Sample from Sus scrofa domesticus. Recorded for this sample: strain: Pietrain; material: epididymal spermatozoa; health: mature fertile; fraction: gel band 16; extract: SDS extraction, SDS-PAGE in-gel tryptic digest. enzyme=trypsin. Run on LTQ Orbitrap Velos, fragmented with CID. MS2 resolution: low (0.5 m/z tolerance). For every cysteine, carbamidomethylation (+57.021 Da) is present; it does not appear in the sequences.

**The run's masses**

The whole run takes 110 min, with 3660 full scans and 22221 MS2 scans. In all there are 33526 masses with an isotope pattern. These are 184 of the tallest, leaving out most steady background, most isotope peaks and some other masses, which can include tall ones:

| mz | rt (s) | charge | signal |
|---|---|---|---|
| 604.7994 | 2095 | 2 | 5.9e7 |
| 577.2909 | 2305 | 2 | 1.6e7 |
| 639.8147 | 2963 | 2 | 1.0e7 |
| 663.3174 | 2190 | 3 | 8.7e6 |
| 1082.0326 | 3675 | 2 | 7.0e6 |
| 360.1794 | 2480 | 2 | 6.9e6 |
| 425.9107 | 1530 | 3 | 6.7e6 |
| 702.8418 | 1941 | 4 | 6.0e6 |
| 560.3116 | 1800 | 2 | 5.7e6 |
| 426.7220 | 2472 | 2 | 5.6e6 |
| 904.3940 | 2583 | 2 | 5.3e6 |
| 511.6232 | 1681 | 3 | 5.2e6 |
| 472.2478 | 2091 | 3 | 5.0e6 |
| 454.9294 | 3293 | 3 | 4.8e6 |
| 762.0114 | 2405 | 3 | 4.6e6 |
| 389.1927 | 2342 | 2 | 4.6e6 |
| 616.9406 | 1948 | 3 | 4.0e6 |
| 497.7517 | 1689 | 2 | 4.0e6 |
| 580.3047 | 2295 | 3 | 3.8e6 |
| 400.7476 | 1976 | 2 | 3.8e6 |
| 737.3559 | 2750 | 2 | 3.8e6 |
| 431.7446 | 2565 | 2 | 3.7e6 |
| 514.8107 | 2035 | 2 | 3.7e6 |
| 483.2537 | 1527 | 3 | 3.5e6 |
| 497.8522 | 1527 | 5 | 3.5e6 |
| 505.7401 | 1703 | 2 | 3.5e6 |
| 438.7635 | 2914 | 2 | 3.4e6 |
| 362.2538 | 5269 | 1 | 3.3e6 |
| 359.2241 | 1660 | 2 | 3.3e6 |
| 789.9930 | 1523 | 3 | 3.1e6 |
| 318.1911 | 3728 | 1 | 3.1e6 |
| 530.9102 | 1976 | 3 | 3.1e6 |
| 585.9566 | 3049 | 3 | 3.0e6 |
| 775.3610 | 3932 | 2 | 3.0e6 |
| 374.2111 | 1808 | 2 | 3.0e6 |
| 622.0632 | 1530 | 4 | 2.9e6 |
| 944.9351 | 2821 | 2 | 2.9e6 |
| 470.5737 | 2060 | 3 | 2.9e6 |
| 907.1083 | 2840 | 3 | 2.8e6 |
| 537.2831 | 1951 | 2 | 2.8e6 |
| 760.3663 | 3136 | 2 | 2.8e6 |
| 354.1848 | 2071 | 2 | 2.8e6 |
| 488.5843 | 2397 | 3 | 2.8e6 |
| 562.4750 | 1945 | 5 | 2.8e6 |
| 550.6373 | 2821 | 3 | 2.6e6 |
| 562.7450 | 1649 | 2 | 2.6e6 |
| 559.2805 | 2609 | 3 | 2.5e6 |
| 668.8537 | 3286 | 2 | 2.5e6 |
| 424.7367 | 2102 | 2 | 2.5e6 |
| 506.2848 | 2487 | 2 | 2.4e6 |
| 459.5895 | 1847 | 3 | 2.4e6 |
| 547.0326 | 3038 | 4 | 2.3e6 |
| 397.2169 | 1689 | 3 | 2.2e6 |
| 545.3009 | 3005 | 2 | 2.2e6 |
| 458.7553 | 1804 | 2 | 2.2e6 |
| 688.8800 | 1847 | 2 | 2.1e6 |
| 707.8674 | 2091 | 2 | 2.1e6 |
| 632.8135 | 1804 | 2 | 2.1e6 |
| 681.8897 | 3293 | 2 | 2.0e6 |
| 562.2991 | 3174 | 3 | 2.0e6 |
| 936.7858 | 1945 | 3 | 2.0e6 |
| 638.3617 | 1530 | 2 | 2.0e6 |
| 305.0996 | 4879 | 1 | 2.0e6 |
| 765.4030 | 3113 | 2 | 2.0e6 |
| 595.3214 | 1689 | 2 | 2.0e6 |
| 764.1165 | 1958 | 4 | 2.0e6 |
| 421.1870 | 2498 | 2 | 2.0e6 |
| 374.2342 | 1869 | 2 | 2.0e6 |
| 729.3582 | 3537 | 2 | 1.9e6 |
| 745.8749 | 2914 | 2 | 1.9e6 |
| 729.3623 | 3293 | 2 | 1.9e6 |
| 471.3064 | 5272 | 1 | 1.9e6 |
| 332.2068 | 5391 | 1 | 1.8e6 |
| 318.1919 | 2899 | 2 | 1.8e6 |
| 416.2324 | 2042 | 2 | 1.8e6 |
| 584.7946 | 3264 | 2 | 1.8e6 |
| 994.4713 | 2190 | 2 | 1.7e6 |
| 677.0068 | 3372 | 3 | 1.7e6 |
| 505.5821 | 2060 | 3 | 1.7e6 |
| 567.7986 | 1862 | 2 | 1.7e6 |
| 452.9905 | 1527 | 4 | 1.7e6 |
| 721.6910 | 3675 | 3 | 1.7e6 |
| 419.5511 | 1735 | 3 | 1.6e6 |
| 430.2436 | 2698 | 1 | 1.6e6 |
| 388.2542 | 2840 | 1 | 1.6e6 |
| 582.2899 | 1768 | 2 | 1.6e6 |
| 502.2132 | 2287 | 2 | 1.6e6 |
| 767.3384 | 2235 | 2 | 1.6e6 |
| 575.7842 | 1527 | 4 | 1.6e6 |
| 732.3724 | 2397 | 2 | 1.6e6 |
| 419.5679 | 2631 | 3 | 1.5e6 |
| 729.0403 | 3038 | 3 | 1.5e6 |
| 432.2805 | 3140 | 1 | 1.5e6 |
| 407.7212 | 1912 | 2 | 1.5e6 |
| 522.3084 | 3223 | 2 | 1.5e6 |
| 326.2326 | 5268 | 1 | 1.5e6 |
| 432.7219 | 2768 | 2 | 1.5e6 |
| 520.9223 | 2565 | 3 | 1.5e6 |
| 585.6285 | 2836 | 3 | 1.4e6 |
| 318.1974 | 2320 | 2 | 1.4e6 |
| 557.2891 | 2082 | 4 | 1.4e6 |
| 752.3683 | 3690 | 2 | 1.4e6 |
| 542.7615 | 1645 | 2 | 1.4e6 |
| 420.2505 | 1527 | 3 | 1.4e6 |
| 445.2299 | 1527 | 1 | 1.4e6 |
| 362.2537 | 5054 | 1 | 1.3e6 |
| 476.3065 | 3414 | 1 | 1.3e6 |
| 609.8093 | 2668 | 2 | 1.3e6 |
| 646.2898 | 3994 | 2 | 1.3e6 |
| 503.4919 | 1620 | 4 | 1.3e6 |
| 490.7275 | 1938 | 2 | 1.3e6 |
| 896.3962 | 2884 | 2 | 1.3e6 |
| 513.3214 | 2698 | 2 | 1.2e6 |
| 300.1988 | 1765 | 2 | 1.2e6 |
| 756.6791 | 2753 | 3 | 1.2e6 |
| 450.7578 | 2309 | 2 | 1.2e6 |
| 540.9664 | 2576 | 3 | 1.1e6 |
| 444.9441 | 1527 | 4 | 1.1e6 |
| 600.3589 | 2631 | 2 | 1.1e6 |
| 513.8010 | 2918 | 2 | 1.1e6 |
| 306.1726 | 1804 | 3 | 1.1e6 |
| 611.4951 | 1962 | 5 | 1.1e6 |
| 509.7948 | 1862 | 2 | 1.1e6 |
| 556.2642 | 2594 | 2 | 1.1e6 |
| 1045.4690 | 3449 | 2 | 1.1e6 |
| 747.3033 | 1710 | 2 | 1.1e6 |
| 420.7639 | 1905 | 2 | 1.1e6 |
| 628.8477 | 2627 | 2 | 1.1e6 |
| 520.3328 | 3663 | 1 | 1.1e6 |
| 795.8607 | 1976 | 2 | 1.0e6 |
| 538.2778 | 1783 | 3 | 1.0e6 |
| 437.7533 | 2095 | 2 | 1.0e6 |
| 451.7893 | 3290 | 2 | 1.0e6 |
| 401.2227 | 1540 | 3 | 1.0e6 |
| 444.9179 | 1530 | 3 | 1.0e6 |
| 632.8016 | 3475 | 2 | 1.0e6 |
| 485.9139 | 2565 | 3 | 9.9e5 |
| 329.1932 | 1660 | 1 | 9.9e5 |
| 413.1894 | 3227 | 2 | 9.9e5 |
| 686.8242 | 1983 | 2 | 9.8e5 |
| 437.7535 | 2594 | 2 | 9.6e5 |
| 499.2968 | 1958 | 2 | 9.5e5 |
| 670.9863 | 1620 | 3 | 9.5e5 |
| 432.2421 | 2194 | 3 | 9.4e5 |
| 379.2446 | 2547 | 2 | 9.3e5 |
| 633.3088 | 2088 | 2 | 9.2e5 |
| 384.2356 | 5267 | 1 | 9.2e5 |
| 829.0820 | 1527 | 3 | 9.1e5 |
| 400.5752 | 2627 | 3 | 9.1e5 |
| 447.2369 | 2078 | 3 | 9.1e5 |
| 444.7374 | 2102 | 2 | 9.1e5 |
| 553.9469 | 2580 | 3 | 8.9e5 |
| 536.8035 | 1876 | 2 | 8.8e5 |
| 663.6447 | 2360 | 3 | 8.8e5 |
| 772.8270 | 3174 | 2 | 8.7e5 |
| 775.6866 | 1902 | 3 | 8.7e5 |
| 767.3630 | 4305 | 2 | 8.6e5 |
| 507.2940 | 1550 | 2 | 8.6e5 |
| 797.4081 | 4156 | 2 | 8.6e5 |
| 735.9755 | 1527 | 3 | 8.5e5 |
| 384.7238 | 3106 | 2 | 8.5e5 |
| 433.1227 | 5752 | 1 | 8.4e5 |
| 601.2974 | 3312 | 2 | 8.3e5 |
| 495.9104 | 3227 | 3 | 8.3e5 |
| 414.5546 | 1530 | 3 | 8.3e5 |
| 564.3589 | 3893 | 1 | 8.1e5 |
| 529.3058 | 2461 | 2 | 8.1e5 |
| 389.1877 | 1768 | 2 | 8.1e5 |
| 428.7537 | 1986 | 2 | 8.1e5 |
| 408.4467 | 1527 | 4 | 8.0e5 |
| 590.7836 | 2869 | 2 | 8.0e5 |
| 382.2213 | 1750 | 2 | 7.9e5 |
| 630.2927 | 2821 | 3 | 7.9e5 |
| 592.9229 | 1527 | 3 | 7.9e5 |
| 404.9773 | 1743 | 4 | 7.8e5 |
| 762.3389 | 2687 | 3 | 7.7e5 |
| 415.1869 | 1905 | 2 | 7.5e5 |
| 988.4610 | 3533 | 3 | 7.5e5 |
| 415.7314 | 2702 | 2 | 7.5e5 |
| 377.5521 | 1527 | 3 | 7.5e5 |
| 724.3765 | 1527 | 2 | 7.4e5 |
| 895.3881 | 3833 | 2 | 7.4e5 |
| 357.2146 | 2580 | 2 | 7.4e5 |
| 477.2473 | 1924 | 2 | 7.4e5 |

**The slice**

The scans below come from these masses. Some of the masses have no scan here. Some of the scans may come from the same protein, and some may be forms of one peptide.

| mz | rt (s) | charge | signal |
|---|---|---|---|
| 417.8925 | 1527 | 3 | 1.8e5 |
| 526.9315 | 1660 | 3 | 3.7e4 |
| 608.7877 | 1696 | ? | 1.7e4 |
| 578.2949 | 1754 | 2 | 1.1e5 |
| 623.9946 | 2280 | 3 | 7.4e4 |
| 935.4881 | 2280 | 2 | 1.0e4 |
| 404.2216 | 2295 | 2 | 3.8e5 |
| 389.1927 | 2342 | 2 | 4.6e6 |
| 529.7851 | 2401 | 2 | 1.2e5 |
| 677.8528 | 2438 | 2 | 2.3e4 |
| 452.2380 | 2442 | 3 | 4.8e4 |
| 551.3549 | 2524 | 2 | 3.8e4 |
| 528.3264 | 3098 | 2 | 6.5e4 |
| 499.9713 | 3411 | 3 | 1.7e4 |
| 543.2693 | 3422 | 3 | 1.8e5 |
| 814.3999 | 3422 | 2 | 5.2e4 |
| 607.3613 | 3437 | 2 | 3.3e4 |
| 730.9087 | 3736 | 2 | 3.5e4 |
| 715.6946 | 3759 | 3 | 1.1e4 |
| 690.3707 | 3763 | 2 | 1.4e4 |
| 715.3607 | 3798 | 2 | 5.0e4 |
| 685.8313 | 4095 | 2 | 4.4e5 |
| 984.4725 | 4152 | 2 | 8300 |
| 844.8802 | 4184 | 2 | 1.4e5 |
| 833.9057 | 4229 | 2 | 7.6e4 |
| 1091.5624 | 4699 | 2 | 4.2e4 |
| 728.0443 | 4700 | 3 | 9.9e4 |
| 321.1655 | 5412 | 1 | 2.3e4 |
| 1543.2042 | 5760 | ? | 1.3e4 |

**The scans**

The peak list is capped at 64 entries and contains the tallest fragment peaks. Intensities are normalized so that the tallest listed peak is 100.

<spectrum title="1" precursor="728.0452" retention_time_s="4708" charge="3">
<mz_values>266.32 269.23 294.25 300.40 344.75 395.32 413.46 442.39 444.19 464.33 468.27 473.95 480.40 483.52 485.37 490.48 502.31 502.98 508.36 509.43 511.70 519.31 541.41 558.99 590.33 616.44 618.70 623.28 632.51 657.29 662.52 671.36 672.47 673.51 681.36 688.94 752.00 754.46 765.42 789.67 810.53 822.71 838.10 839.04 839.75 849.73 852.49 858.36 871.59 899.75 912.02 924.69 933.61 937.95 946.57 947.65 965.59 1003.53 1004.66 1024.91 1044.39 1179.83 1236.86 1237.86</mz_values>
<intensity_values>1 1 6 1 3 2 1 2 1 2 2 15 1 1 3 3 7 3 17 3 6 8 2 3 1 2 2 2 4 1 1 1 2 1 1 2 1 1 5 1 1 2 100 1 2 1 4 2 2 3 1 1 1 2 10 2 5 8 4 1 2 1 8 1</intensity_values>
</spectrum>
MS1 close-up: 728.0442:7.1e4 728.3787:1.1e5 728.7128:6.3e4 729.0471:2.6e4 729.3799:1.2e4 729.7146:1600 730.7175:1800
Top hit: ITPPVPCGPFIGPGCLPQFK (prob. 0.99)
From: Acrosin (ACR, P08001)
Peak annotations: [(473.95, "y8++"), (508.36, "b5"), (509.43, "b5 13C"), (519.31, "y4"), (558.99, "y10++"), (765.42, "b7"), (838.10, "y15++"), (946.57, "y8"), (947.65, "y8 13C"), (1003.53, "y9"), (1004.66, "y9 13C"), (1236.86, "b12"), (1237.86, "b12 13C")]

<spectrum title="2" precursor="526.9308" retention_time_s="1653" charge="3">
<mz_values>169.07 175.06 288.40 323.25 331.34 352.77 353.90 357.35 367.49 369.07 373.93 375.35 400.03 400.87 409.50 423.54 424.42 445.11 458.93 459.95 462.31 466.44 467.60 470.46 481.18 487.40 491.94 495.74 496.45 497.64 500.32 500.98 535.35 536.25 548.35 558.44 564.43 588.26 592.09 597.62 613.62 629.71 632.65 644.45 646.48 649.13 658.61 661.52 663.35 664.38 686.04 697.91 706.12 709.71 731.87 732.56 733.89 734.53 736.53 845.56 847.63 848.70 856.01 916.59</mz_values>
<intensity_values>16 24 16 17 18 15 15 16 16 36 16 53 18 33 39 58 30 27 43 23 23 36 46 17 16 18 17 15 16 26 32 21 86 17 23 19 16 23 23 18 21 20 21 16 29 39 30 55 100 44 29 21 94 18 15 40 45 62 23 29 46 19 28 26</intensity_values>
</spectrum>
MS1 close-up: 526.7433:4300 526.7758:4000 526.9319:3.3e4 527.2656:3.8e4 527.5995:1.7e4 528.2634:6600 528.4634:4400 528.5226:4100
Top hit: APNAGHLAIAQCEAR (prob. 0.99)
From: NAD-dependent protein deacylase sirtuin-5, mitochondrial (SIRT5, A0A8D1SFF9)
Peak annotations: [(175.06, "y1"), (331.34, "b7++"), (357.35, "y3-H2O"), (375.35, "y3"), (409.50, "y11+++"), (423.54, "b9++"), (458.93, "b10++"), (535.35, "y4"), (536.25, "y4 13C"), (548.35, "b6"), (613.62, "y11++"), (649.13, "y12++"), (658.61, "b13-H2O++"), (661.52, "b7"), (663.35, "y5"), (664.38, "y5 13C"), (706.12, "y13++"), (732.56, "b8"), (734.53, "y6"), (845.56, "b9"), (847.63, "y7"), (848.70, "y7 13C"), (916.59, "b10")]

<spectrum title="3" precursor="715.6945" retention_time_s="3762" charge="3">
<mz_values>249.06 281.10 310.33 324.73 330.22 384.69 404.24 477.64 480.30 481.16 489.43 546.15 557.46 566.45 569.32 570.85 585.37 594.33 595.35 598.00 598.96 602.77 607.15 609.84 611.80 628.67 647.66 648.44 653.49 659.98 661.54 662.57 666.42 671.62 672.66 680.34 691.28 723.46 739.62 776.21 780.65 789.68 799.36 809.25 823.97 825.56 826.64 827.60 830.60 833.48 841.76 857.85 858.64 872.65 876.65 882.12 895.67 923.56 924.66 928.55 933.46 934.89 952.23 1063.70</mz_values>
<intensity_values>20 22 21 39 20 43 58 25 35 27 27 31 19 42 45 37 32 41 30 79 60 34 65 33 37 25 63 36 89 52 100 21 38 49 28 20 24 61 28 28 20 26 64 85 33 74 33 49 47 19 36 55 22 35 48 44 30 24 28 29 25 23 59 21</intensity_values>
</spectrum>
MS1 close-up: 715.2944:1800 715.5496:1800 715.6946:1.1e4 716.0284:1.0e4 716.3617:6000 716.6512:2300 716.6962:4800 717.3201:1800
Top hit: AGPPRAPQTCWVTGWGYLK (prob. 0.90)
From: Acrosin (ACR, P08001)
Peak annotations: [(480.30, "y4"), (611.80, "b11++"), (647.66, "b7"), (661.54, "b12++"), (666.42, "y5"), (723.46, "y6"), (789.68, "y13-H2O++"), (833.48, "b15++"), (876.65, "b9"), (923.56, "y8"), (934.89, "b17-H2O++ or b17-NH3++")]

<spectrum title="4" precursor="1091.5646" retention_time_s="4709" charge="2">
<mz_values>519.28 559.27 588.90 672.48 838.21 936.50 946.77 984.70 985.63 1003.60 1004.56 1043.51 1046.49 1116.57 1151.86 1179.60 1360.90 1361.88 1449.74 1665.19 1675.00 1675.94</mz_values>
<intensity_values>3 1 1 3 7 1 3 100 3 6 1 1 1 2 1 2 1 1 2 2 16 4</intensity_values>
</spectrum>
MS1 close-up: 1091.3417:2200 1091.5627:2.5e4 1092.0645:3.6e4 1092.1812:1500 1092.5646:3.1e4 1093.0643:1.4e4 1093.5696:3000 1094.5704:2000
The same neutral mass as scan 1, at another charge and at about the same time. Shared peaks include that scan's y4, y8, y9 and y15++.
Top hit: ITPPVPCGPFIGPGCLPQFK (prob. 0.90)
From: Acrosin (ACR, P08001)
Peak annotations: [(519.28, "y4"), (838.21, "y15++"), (946.77, "y8"), (984.70, "y18++"), (1003.60, "y9"), (1004.56, "y9 13C"), (1179.60, "b11"), (1675.00, "y15"), (1675.94, "y15 13C")]

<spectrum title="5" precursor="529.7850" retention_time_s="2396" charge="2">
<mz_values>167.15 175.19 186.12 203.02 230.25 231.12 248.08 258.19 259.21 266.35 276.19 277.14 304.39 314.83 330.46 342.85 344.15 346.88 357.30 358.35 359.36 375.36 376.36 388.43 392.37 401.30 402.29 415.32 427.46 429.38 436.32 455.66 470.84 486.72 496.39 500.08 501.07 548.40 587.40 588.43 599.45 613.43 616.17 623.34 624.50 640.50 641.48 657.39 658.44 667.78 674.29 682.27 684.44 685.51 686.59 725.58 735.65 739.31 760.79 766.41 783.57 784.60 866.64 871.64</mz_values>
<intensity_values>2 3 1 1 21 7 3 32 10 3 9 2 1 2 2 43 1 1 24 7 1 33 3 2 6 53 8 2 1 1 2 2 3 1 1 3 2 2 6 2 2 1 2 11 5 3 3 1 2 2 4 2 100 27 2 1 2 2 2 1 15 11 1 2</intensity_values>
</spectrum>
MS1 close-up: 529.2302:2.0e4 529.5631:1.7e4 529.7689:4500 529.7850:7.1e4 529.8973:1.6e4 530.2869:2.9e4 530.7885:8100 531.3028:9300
Top hit: QFVPSVPER (prob. 0.99)
From: Hedgehog protein (DHH, A0A4X1WCP1)
Peak annotations: [(175.19, "y1"), (248.08, "a2"), (258.19, "b2-H2O"), (276.19, "b2"), (342.85, "y6++"), (357.30, "b3-H2O"), (375.36, "b3"), (376.36, "b3 13C"), (392.37, "y7++"), (401.30, "y3"), (402.29, "y3 13C"), (587.40, "y5"), (588.43, "y5 13C"), (640.50, "b6-H2O"), (641.48, "b6-NH3"), (684.44, "y6"), (685.51, "y6 13C"), (783.57, "y7")]

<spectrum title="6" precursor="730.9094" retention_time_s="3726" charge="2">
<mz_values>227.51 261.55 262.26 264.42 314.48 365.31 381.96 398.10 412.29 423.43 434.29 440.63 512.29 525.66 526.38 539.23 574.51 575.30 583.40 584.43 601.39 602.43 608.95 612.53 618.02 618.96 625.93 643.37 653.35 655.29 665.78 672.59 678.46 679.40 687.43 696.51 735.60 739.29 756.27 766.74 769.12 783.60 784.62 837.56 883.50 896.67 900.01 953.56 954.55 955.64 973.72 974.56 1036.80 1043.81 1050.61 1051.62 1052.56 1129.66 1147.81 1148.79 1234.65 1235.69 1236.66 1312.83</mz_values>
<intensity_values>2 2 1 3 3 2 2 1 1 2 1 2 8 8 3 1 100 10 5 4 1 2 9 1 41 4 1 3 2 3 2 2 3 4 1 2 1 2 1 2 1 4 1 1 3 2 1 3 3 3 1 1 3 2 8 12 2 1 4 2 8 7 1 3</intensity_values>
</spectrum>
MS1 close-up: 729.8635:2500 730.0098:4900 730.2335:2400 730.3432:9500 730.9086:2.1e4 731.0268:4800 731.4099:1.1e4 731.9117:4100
Top hit: LISPPGLSIASYSR (prob. 0.99)
From: LY6/PLAUR domain containing 4 (LYPD4, D3K5J4)
Peak annotations: [(314.48, "b3"), (512.29, "y4"), (574.51, "y11++"), (583.40, "y5"), (608.95, "y12-H2O++"), (618.02, "y12++"), (679.40, "y6-NH3"), (696.51, "y6"), (783.60, "y7"), (784.62, "y7 13C"), (953.56, "y9"), (1036.80, "b11"), (1050.61, "y10"), (1147.81, "y11"), (1148.79, "y11 13C"), (1234.65, "y12"), (1235.69, "y12 13C")]

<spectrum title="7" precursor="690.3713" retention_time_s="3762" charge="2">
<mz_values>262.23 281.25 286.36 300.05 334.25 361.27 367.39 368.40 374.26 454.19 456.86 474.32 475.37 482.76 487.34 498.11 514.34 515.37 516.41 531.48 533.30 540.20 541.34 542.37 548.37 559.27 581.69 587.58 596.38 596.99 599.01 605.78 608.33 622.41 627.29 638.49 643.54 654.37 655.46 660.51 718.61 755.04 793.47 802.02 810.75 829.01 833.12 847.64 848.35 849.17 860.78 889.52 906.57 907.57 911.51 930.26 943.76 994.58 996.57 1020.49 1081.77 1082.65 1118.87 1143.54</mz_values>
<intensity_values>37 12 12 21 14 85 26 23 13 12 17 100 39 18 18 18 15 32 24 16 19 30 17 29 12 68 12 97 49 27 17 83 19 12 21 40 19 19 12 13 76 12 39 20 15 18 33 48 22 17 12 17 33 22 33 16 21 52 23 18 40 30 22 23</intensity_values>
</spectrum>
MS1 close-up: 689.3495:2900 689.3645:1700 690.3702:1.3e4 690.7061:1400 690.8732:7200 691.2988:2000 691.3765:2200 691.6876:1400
Top hit: VAQSFEMIIVSR (prob. 0.99)
From: Solute carrier family 2, facilitated glucose transporter member 5 (A0A8D1G8U0)
Peak annotations: [(262.23, "y2"), (281.25, "b3-H2O"), (361.27, "y3"), (474.32, "y4"), (475.37, "y4 13C"), (498.11, "y8++"), (515.37, "b5-H2O"), (533.30, "b5"), (587.58, "y5"), (605.78, "y10++"), (718.61, "y6"), (793.47, "b7"), (847.64, "y7"), (889.52, "b8-NH3"), (906.57, "b8"), (907.57, "b8 13C"), (994.58, "y8"), (1081.77, "y9"), (1082.65, "y9 13C"), (1118.87, "b10")]

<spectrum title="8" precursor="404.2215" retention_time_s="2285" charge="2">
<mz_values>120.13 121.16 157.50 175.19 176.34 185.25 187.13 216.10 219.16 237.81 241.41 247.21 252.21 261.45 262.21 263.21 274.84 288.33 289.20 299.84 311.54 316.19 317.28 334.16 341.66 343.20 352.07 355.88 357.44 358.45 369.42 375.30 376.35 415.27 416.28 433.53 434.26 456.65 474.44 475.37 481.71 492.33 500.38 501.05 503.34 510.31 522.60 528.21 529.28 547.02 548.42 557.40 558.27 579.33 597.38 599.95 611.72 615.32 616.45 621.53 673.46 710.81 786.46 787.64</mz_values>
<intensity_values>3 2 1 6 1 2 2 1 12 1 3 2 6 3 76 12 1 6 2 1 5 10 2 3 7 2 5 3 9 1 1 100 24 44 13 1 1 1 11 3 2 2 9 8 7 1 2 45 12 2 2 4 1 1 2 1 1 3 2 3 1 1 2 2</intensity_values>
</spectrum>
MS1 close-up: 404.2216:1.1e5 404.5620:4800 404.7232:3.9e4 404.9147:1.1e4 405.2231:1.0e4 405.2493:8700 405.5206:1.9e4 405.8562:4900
Top hit: EGFVLSR (prob. 0.95)
From: Fibronectin type-II domain-containing protein (A0A8W4FFK4)
Peak annotations: [(120.13, "imm. F"), (175.19, "y1"), (262.21, "y2"), (316.19, "b3-H2O"), (334.16, "b3"), (375.30, "y3"), (376.35, "y3 13C"), (415.27, "b4-H2O"), (416.28, "b4-H2O 13C"), (474.44, "y4"), (475.37, "y4 13C"), (615.32, "b6-H2O"), (621.53, "y5")]

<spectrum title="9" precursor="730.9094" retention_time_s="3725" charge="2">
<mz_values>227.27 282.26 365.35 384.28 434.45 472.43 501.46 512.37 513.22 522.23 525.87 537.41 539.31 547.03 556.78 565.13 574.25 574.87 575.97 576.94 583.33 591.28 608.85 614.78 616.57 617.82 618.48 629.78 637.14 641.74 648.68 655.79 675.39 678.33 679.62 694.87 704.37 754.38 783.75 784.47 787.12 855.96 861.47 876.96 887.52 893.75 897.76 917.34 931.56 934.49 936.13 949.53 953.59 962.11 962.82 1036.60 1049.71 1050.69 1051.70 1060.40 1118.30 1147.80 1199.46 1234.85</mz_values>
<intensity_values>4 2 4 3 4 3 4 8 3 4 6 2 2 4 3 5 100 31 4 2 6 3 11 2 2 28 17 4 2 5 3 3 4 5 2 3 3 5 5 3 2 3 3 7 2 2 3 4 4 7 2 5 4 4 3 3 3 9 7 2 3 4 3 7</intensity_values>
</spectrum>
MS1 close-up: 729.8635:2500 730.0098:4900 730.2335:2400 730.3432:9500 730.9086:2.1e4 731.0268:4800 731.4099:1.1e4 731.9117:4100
Same precursor as scan 6 and at about the same time. Recurring here: scan 6's y4, y5, y9, y10, y11, y11++, y12 and y12++.
Top hit: LISPPGLSIASYSR (prob. 0.99)
From: LY6/PLAUR domain containing 4 (LYPD4, D3K5J4)
Peak annotations: [(227.27, "b2"), (512.37, "y4"), (513.22, "y4 13C"), (537.41, "a6"), (574.25, "y11++"), (583.33, "y5"), (608.85, "y12-H2O++"), (617.82, "y12++"), (931.56, "b10-H2O"), (949.53, "b10"), (953.59, "y9"), (1036.60, "b11"), (1050.69, "y10"), (1051.70, "y10 13C"), (1147.80, "y11"), (1234.85, "y12")]

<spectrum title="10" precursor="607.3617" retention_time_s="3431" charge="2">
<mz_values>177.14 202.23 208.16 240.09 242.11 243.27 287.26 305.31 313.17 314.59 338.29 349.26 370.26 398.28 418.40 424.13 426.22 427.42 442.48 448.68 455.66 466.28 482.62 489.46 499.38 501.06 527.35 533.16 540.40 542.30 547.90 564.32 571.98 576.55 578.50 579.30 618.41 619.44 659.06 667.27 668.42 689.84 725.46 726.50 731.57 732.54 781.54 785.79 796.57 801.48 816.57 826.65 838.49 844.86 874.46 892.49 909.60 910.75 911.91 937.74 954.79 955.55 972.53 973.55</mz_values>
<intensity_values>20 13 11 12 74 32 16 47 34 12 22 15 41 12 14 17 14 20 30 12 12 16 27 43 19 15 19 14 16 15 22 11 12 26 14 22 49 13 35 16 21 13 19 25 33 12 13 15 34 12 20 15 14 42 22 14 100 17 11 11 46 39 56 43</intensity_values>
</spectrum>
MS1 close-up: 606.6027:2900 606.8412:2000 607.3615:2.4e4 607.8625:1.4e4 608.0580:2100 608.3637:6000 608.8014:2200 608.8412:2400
Top hit: LQQLIEALKGT (prob. 0.99)
From: Acrosin (ACR, P08001)
Peak annotations: [(177.14, "y2"), (242.11, "b2"), (287.26, "y3-H2O"), (305.31, "y3"), (370.26, "b3"), (418.40, "y4"), (466.28, "b4-NH3"), (489.46, "y5"), (578.50, "b5-H2O"), (618.41, "y6"), (619.44, "y6 13C"), (725.46, "b6"), (731.57, "y7"), (732.54, "y7 13C"), (796.57, "b7"), (844.86, "y8"), (892.49, "b8-NH3"), (909.60, "b8"), (910.75, "b8 13C"), (972.53, "y9"), (973.55, "y9 13C")]

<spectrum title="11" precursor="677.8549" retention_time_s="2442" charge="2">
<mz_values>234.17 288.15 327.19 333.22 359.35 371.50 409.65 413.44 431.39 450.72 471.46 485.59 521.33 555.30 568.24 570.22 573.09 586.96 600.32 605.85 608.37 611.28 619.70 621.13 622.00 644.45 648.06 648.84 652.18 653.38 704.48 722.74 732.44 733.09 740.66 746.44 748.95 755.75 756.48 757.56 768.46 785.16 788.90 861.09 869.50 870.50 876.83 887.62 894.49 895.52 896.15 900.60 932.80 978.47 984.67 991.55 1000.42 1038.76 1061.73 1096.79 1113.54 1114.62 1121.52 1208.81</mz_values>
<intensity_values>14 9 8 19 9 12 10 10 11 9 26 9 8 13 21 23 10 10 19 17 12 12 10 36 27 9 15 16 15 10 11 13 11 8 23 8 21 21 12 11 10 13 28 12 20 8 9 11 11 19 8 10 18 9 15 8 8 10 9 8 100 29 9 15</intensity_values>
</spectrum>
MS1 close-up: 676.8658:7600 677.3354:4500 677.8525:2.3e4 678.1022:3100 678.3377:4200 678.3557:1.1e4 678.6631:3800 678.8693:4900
Top hit: LKEDNFFQVSK (prob. 0.99)
From: Riboflavin kinase (RFK, A0A8D0X2W3)
Peak annotations: [(234.17, "y2"), (333.22, "y3"), (600.32, "b5"), (608.37, "y5"), (621.13, "y10++"), (869.50, "y7"), (870.50, "y7 13C"), (894.49, "b7"), (1113.54, "y9"), (1114.62, "y9 13C"), (1121.52, "b9")]

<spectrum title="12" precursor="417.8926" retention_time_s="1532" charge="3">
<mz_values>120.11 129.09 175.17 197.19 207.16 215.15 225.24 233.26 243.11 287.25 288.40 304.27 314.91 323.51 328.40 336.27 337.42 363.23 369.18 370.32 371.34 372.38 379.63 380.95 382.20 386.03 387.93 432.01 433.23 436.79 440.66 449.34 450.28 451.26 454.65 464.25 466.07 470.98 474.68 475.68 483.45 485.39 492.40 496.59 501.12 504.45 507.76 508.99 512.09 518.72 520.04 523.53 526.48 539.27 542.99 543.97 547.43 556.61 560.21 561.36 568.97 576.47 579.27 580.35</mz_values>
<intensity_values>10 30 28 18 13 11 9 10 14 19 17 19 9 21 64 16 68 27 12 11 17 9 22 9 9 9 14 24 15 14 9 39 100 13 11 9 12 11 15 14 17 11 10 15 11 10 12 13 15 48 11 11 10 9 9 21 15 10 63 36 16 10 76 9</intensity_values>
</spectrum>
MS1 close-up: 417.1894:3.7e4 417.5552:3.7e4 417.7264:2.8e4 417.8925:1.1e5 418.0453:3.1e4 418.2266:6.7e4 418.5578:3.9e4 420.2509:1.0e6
Top hit: FRQKLESGMR (prob. 0.99)
From: Acrosin (ACR, P08001)
Peak annotations: [(120.11, "imm. F"), (175.17, "y1"), (304.27, "b2"), (328.40, "b5-H2O++"), (337.42, "b5++"), (363.23, "y3"), (450.28, "y4"), (451.26, "y4 13C"), (579.27, "y5"), (580.35, "y5 13C")]

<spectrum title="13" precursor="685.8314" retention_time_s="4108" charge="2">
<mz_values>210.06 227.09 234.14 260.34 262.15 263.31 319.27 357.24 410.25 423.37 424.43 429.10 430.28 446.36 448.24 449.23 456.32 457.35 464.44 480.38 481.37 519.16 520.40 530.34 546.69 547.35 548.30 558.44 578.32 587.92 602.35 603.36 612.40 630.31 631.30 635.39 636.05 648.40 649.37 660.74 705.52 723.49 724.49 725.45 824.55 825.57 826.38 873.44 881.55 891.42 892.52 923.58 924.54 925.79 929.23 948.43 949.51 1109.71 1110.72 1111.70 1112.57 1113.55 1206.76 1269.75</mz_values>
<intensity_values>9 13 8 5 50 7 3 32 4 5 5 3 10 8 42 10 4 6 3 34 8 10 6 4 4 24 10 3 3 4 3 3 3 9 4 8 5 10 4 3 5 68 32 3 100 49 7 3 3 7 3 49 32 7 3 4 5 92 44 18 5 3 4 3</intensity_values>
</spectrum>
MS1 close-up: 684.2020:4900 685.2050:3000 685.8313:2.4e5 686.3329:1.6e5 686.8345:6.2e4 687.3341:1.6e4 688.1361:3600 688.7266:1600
Against scan 3, this peptide measures about 774.41 Da lighter. The peaks in common include that scan's y4, y6 and y8.
Top hit: TCWVTGWGYLK (prob. 0.99)
From: Acrosin (ACR, P08001)
Peak annotations: [(234.14, "a2"), (260.34, "y2"), (262.15, "b2"), (423.37, "y3"), (430.28, "b3-H2O"), (448.24, "b3"), (449.23, "b3 13C"), (480.38, "y4"), (481.37, "y4 13C"), (530.34, "b4-NH3"), (547.35, "b4"), (548.30, "b4 13C"), (630.31, "b5-H2O"), (631.30, "b5-H2O 13C"), (635.39, "y10++"), (648.40, "b5"), (723.49, "y6"), (724.49, "y6 13C"), (824.55, "y7"), (825.57, "y7 13C"), (873.44, "b7-H2O"), (891.42, "b7"), (892.52, "b7 13C"), (923.58, "y8"), (924.54, "y8 13C"), (948.43, "b8"), (1109.71, "y9"), (1110.72, "y9 13C"), (1206.76, "b10-H2O"), (1269.75, "y10")]

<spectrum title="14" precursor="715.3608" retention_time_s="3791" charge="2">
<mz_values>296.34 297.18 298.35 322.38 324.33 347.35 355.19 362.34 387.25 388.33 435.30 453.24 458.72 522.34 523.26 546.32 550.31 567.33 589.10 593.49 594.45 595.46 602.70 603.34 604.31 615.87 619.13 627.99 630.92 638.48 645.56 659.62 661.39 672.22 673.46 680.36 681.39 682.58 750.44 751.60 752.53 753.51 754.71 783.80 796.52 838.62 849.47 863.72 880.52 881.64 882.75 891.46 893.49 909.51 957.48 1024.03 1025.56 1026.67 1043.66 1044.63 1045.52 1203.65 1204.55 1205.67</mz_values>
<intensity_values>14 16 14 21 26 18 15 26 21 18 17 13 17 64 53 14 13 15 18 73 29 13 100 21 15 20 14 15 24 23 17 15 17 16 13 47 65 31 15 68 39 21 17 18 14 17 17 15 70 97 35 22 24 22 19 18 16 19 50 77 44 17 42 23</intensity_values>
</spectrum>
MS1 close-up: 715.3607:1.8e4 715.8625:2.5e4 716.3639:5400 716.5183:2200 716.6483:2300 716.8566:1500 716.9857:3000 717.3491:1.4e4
Top hit: LLCYEASASLFR (prob. 0.99)
From: LY6/PLAUR domain containing 4 (LYPD4, D3K5J4)
Peak annotations: [(322.38, "y2"), (387.25, "b3"), (435.30, "y3"), (522.34, "y4"), (550.31, "b4"), (593.49, "y5"), (594.45, "y5 13C"), (602.70, "y10++"), (661.39, "b5-H2O"), (680.36, "y6"), (750.44, "b6"), (751.60, "y7"), (752.53, "y7 13C"), (880.52, "y8"), (1025.56, "y9-H2O"), (1043.66, "y9"), (1203.65, "y10")]

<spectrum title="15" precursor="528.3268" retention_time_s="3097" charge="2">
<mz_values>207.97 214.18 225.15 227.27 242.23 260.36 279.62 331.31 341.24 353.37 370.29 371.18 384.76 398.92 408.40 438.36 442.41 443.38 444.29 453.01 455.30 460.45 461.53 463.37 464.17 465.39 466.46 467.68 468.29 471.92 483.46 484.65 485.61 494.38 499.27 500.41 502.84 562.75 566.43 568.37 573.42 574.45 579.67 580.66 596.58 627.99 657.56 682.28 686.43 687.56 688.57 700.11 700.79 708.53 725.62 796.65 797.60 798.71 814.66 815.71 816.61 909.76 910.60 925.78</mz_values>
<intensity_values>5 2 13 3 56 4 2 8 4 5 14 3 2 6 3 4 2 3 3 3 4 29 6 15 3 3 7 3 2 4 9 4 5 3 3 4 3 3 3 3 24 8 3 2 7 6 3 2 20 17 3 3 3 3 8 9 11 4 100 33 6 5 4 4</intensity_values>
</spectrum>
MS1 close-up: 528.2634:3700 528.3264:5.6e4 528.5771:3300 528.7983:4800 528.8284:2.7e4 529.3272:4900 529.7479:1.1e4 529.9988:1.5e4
Relative to scan 10, this peptide measures about 158.07 Da lighter. Recurring here: scan 10's b2, b3, b6, b7 and b8. Moved by the same mass: that scan's y4 to 260.36 (y2 here), y5 to 331.31 (y3 here), y6 to 460.45 (y4 here), y7 to 573.42 (y5 here), y8 to 686.43 (y6 here).
Top hit: LQQLIEALK (prob. 0.99)
From: Acrosin (ACR, P08001)
Peak annotations: [(225.15, "b2-NH3"), (242.23, "b2"), (260.36, "y2"), (331.31, "y3"), (353.37, "b3-NH3"), (370.29, "b3"), (371.18, "b3 13C"), (442.41, "y4-H2O"), (443.38, "y4-NH3"), (460.45, "y4"), (461.53, "y4 13C"), (465.39, "b4-H2O"), (466.46, "b4-NH3"), (483.46, "b4"), (573.42, "y5"), (574.45, "y5 13C"), (596.58, "b5"), (686.43, "y6"), (708.53, "b6-NH3"), (725.62, "b6"), (796.65, "b7"), (797.60, "y7-NH3"), (798.71, "y7-NH3 13C"), (814.66, "y7"), (815.71, "y7 13C"), (909.76, "b8"), (925.78, "y8-NH3")]

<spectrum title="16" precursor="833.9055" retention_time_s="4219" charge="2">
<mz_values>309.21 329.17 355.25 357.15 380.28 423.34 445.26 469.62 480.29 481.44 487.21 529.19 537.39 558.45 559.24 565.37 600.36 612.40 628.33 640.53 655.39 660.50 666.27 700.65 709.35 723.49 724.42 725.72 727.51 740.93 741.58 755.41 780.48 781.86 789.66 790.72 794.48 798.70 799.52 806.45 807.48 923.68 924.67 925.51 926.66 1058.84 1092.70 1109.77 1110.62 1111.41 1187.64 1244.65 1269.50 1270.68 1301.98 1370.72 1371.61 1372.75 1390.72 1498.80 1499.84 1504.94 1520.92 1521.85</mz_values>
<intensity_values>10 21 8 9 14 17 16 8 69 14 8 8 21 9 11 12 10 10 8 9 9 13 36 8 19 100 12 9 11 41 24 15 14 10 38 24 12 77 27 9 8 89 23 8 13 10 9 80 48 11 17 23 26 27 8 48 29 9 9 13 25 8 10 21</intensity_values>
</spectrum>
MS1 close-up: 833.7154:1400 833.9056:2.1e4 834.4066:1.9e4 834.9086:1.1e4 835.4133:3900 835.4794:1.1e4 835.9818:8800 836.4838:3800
Relative to scan 13, this peptide measures about 296.15 Da heavier. Recurring here: that scan's y3, y4, y6, y8 and y9. Shifted by that mass: that scan's b2 to 558.45 (b5 here), b7 to 1187.64 (b10 here), b8 to 1244.65 (b11 here).
Top hit: APQTCWVTGWGYLK (prob. 0.99)
From: Acrosin (ACR, P08001)
Peak annotations: [(380.28, "b4-H2O"), (423.34, "y3"), (480.29, "y4"), (481.44, "y4 13C"), (558.45, "b5"), (666.27, "y5"), (723.49, "y6"), (724.42, "y6 13C"), (740.93, "y12-H2O++"), (789.66, "y13-H2O++"), (798.70, "y13++"), (923.68, "y8"), (924.67, "y8 13C"), (1109.77, "y9"), (1110.62, "y9 13C"), (1187.64, "b10"), (1244.65, "b11"), (1370.72, "y11"), (1371.61, "y11 13C"), (1390.72, "b12-NH3"), (1498.80, "y12"), (1520.92, "b13")]

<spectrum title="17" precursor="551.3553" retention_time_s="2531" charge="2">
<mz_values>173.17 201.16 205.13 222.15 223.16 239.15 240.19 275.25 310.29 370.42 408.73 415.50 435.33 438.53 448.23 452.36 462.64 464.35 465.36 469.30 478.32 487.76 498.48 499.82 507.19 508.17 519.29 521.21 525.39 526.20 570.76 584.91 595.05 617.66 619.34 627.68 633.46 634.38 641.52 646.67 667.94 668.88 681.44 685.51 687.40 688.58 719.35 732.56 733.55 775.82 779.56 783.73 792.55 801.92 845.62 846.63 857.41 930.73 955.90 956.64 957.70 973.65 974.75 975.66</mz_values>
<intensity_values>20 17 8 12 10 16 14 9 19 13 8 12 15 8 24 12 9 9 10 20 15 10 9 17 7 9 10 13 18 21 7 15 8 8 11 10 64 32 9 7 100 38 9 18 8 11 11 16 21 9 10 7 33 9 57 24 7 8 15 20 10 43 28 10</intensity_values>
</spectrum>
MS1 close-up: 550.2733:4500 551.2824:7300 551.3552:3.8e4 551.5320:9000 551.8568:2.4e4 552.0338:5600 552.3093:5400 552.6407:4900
Top hit: KQLVPLLYK (prob. 0.99)
From: Hedgehog protein (DHH, A0A4X1WCP1)
Peak annotations: [(239.15, "b2-H2O"), (310.29, "y2"), (370.42, "b3"), (452.36, "b4-NH3"), (469.30, "b4"), (633.46, "y5"), (634.38, "y5 13C"), (732.56, "y6"), (792.55, "b7"), (845.62, "y7"), (846.63, "y7 13C"), (956.64, "y8-NH3"), (957.70, "y8-NH3 13C"), (973.65, "y8"), (974.75, "y8 13C")]

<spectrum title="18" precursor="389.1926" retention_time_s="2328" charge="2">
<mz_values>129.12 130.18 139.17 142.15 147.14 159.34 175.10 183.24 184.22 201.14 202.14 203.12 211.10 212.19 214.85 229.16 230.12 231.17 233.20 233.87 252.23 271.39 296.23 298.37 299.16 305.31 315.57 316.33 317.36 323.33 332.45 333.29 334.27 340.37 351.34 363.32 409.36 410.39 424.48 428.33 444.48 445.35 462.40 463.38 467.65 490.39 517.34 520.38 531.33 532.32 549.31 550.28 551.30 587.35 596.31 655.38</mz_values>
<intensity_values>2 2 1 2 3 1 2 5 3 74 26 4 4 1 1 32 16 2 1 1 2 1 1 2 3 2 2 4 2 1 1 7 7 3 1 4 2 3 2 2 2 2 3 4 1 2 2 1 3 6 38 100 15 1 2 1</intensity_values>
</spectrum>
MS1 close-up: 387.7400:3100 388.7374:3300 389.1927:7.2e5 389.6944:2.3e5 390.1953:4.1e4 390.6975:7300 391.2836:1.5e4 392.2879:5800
Top hit: LDSEASR (prob. 0.70)
Peak annotations: [(201.14, "a2"), (211.10, "b2-H2O"), (229.16, "b2"), (298.37, "b3-H2O"), (333.29, "y3"), (462.40, "y4"), (531.33, "y5-H2O"), (532.32, "y5-NH3"), (549.31, "y5")]

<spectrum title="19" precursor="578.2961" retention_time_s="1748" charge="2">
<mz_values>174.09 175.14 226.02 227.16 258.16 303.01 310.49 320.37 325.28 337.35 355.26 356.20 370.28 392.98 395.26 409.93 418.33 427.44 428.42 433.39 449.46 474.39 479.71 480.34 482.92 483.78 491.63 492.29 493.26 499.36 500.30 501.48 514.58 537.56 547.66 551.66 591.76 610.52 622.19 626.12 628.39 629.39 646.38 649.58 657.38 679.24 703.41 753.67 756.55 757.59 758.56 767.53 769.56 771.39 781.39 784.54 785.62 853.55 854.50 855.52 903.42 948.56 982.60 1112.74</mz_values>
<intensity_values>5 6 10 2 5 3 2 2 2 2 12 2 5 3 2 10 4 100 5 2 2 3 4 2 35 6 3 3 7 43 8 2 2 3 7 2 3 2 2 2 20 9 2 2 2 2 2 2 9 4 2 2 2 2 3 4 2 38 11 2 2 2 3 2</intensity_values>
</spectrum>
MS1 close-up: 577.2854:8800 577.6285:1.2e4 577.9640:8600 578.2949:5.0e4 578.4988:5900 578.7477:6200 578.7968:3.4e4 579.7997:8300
Top hit: [Acetyl]-MEPQEPVKR (prob. 0.99)
From: Solute carrier family 2, facilitated glucose transporter member 5 (A0A8D1G8U0)
Peak annotations: [(174.09, "b1"), (175.14, "y1"), (427.44, "y7++"), (482.92, "y8-H2O++"), (499.36, "y4"), (628.39, "y5"), (629.39, "y5 13C"), (657.38, "b5"), (756.55, "y6"), (757.59, "y6 13C"), (853.55, "y7"), (854.50, "y7 13C"), (982.60, "y8")]

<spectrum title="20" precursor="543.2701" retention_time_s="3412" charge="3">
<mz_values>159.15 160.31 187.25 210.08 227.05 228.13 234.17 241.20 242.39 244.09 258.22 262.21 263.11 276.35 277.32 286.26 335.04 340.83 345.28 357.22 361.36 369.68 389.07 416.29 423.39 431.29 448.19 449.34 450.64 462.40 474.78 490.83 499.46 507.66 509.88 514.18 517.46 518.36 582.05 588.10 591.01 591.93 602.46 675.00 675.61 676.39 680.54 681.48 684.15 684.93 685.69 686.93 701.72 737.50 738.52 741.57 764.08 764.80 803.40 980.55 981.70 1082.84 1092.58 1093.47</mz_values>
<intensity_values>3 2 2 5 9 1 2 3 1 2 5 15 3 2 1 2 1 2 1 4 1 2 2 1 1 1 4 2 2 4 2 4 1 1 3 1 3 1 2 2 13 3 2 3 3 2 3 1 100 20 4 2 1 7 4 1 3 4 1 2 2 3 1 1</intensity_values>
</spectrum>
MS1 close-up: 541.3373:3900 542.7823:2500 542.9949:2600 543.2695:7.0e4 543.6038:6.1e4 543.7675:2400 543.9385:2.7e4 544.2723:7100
Compared with scan 13, the neutral mass is about 257.14 Da heavier. Recurring here: scan 13's b2 and b3. Shifted by that mass, divided by the ion's charge: scan 13's y2 to 517.46 (y4 here), y3 to 680.54 (y5 here), y4 to 737.50 (y6 here), y10++ to 764.08 (y12++ here).
Top hit: TCWVTGWGYLKEK (prob. 0.99)
From: Acrosin (ACR, P08001)
Peak annotations: [(159.15, "imm. W"), (234.17, "a2"), (244.09, "b2-H2O"), (258.22, "y2-H2O"), (262.21, "b2"), (340.83, "y5++"), (448.19, "b3"), (449.34, "b3 13C"), (462.40, "y7++"), (490.83, "y8++"), (509.88, "y12+++"), (517.46, "y4"), (591.01, "y10++"), (675.00, "y11-H2O++"), (680.54, "y5"), (681.48, "y5 13C"), (684.15, "y11++"), (737.50, "y6"), (738.52, "y6 13C"), (764.08, "y12++")]

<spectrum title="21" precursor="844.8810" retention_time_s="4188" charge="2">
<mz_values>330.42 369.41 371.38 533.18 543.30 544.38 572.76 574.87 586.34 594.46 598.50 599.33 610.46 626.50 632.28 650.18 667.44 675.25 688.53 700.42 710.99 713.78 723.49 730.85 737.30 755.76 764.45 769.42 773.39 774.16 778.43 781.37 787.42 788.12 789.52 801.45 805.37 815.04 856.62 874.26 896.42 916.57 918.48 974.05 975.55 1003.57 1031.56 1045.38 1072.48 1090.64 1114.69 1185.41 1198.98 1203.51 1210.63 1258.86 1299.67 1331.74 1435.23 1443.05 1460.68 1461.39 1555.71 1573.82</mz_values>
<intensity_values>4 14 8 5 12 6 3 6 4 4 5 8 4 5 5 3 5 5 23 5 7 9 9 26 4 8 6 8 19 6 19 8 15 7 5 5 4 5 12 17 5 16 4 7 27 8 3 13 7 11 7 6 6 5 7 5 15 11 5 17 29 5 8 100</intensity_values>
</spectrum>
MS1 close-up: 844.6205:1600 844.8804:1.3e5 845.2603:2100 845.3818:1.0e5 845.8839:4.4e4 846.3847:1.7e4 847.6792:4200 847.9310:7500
Top hit: SYYETETTDLQELP (prob. 0.99)
From: Acrosin (ACR, P08001)
Peak annotations: [(543.30, "b4"), (599.33, "y5"), (626.50, "b5-H2O"), (773.39, "b6"), (856.62, "b7-H2O"), (874.26, "b7"), (916.57, "y8"), (975.55, "b8"), (1045.38, "y9"), (1072.48, "b9-H2O"), (1090.64, "b9"), (1203.51, "b10"), (1331.74, "b11"), (1460.68, "b12"), (1555.71, "b13-H2O"), (1573.82, "b13")]

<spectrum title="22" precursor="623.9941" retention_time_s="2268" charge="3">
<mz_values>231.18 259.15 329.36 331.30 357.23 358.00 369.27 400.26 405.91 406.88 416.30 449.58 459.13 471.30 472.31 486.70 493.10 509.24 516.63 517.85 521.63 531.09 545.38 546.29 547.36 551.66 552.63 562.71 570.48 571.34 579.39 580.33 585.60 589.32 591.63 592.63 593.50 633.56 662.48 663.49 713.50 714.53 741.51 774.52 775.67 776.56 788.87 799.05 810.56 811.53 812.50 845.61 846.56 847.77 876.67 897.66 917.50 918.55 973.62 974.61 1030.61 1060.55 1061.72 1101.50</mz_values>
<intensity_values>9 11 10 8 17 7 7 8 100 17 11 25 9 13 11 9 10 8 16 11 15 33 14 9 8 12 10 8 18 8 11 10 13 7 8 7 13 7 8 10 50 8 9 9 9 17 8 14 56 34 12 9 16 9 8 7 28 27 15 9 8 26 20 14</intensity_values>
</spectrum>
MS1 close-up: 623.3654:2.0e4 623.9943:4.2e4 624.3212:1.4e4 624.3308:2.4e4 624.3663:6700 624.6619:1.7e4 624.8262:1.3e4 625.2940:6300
Top hit: KLEEGGPVYSPPAEAAVR (prob. 0.90)
From: Mitochondrial proton/calcium exchanger protein (A0A4X1T0Y5)
Peak annotations: [(405.91, "b8++ or y8++"), (416.30, "y4"), (449.58, "y9++"), (531.09, "y10++ or b10++"), (545.38, "y5"), (570.48, "b11-H2O++"), (579.39, "b11++"), (663.49, "b13++"), (713.50, "y7"), (714.53, "y7 13C"), (799.05, "b16++"), (810.56, "y8 or b8"), (897.66, "y9"), (973.62, "b9"), (974.61, "b9 13C"), (1060.55, "y10 or b10")]

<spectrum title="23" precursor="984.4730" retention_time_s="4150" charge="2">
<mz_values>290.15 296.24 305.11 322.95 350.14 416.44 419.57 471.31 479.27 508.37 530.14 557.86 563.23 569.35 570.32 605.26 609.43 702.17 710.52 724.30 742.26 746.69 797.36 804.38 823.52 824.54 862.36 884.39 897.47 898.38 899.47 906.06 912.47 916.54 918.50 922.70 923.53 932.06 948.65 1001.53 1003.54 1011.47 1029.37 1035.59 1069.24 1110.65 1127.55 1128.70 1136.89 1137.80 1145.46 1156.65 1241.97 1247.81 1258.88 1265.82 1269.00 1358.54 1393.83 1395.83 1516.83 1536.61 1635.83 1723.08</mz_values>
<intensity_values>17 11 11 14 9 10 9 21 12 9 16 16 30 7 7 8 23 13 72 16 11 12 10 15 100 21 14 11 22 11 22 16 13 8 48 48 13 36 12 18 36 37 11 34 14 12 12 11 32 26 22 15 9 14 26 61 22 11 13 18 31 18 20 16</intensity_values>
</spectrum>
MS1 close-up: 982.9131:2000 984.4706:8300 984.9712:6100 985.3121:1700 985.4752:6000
Top hit: LNEGCEETLVLFETGTR (prob. 0.99)
From: LY6/PLAUR domain containing 4 (LYPD4, D3K5J4)
Peak annotations: [(563.23, "y5"), (710.52, "y6"), (804.38, "a7"), (823.52, "y7"), (824.54, "y7 13C"), (916.54, "b8-NH3"), (922.70, "y8"), (923.53, "y8 13C"), (1035.59, "y9"), (1127.55, "b10-H2O"), (1128.70, "b10-H2O 13C"), (1136.89, "y10"), (1137.80, "y10 13C"), (1145.46, "b10"), (1247.81, "y11-H2O"), (1258.88, "b11"), (1265.82, "y11"), (1516.83, "b13-H2O"), (1635.83, "b14")]

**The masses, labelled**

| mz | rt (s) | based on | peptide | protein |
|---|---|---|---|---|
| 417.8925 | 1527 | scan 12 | FRQKLESGMR | ACR |
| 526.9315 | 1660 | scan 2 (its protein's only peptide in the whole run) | APNAGHLAIAQCEAR | SIRT5 (rests on one peptide) |
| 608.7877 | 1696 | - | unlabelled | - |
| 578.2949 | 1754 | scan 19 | [Acetyl]-MEPQEPVKR | Solute carrier family 2, facilitated glucose transporter member 5 (A0A8D1G8U0) |
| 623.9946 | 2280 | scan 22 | KLEEGGPVYSPPAEAAVR | Mitochondrial proton/calcium exchanger protein (A0A4X1T0Y5) |
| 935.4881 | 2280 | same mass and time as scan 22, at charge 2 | KLEEGGPVYSPPAEAAVR | Mitochondrial proton/calcium exchanger protein (A0A4X1T0Y5) |
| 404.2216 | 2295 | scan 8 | EGFVLSR | Fibronectin type-II domain-containing protein (A0A8W4FFK4) |
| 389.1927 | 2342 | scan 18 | LDSEASR (uncertain) | - |
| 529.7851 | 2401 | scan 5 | QFVPSVPER | DHH |
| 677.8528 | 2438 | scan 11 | LKEDNFFQVSK | RFK |
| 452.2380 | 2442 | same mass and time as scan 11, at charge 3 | LKEDNFFQVSK | RFK |
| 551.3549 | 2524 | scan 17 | KQLVPLLYK | DHH |
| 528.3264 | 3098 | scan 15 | LQQLIEALK | ACR |
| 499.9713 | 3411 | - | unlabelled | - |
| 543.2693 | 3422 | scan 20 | TCWVTGWGYLKEK | ACR |
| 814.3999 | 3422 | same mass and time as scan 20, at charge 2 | TCWVTGWGYLKEK | ACR |
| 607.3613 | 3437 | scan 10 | LQQLIEALKGT | ACR |
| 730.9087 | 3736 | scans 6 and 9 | LISPPGLSIASYSR | LYPD4 |
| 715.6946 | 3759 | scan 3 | AGPPRAPQTCWVTGWGYLK | ACR |
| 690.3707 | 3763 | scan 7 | VAQSFEMIIVSR | Solute carrier family 2, facilitated glucose transporter member 5 (A0A8D1G8U0) |
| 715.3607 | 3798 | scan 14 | LLCYEASASLFR | LYPD4 |
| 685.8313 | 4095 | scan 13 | TCWVTGWGYLK | ACR |
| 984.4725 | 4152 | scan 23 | LNEGCEETLVLFETGTR | LYPD4 |
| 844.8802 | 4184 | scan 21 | SYYETETTDLQELP | ACR |
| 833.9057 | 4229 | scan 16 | APQTCWVTGWGYLK | ACR |
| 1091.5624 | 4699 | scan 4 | ITPPVPCGPFIGPGCLPQFK | ACR |
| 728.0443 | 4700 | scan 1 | ITPPVPCGPFIGPGCLPQFK | ACR |
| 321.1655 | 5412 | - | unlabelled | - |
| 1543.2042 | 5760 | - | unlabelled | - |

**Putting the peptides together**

- Scans 1, 3, 4, 10, 12, 13, 15, 16, 20 and 21: 9 peptides of Acrosin (ACR, P08001). These scans cover residues 30-39, 146-186, 383-393 and 400-413 of its 415 residues.
- Scans 5 and 17: 2 peptides of Hedgehog protein (DHH, A0A4X1WCP1). These scans cover residues 38-55 of its 396 residues.
- Scans 6, 9, 14 and 23: 3 peptides of LY6/PLAUR domain containing 4 (LYPD4, D3K5J4). These scans cover residues 27-38, 57-73 and 95-108 of its 246 residues.
- Scans 7 and 19: 2 peptides of Solute carrier family 2, facilitated glucose transporter member 5 (A0A8D1G8U0). These scans cover residues 1-9 and 121-132 of its 656 residues.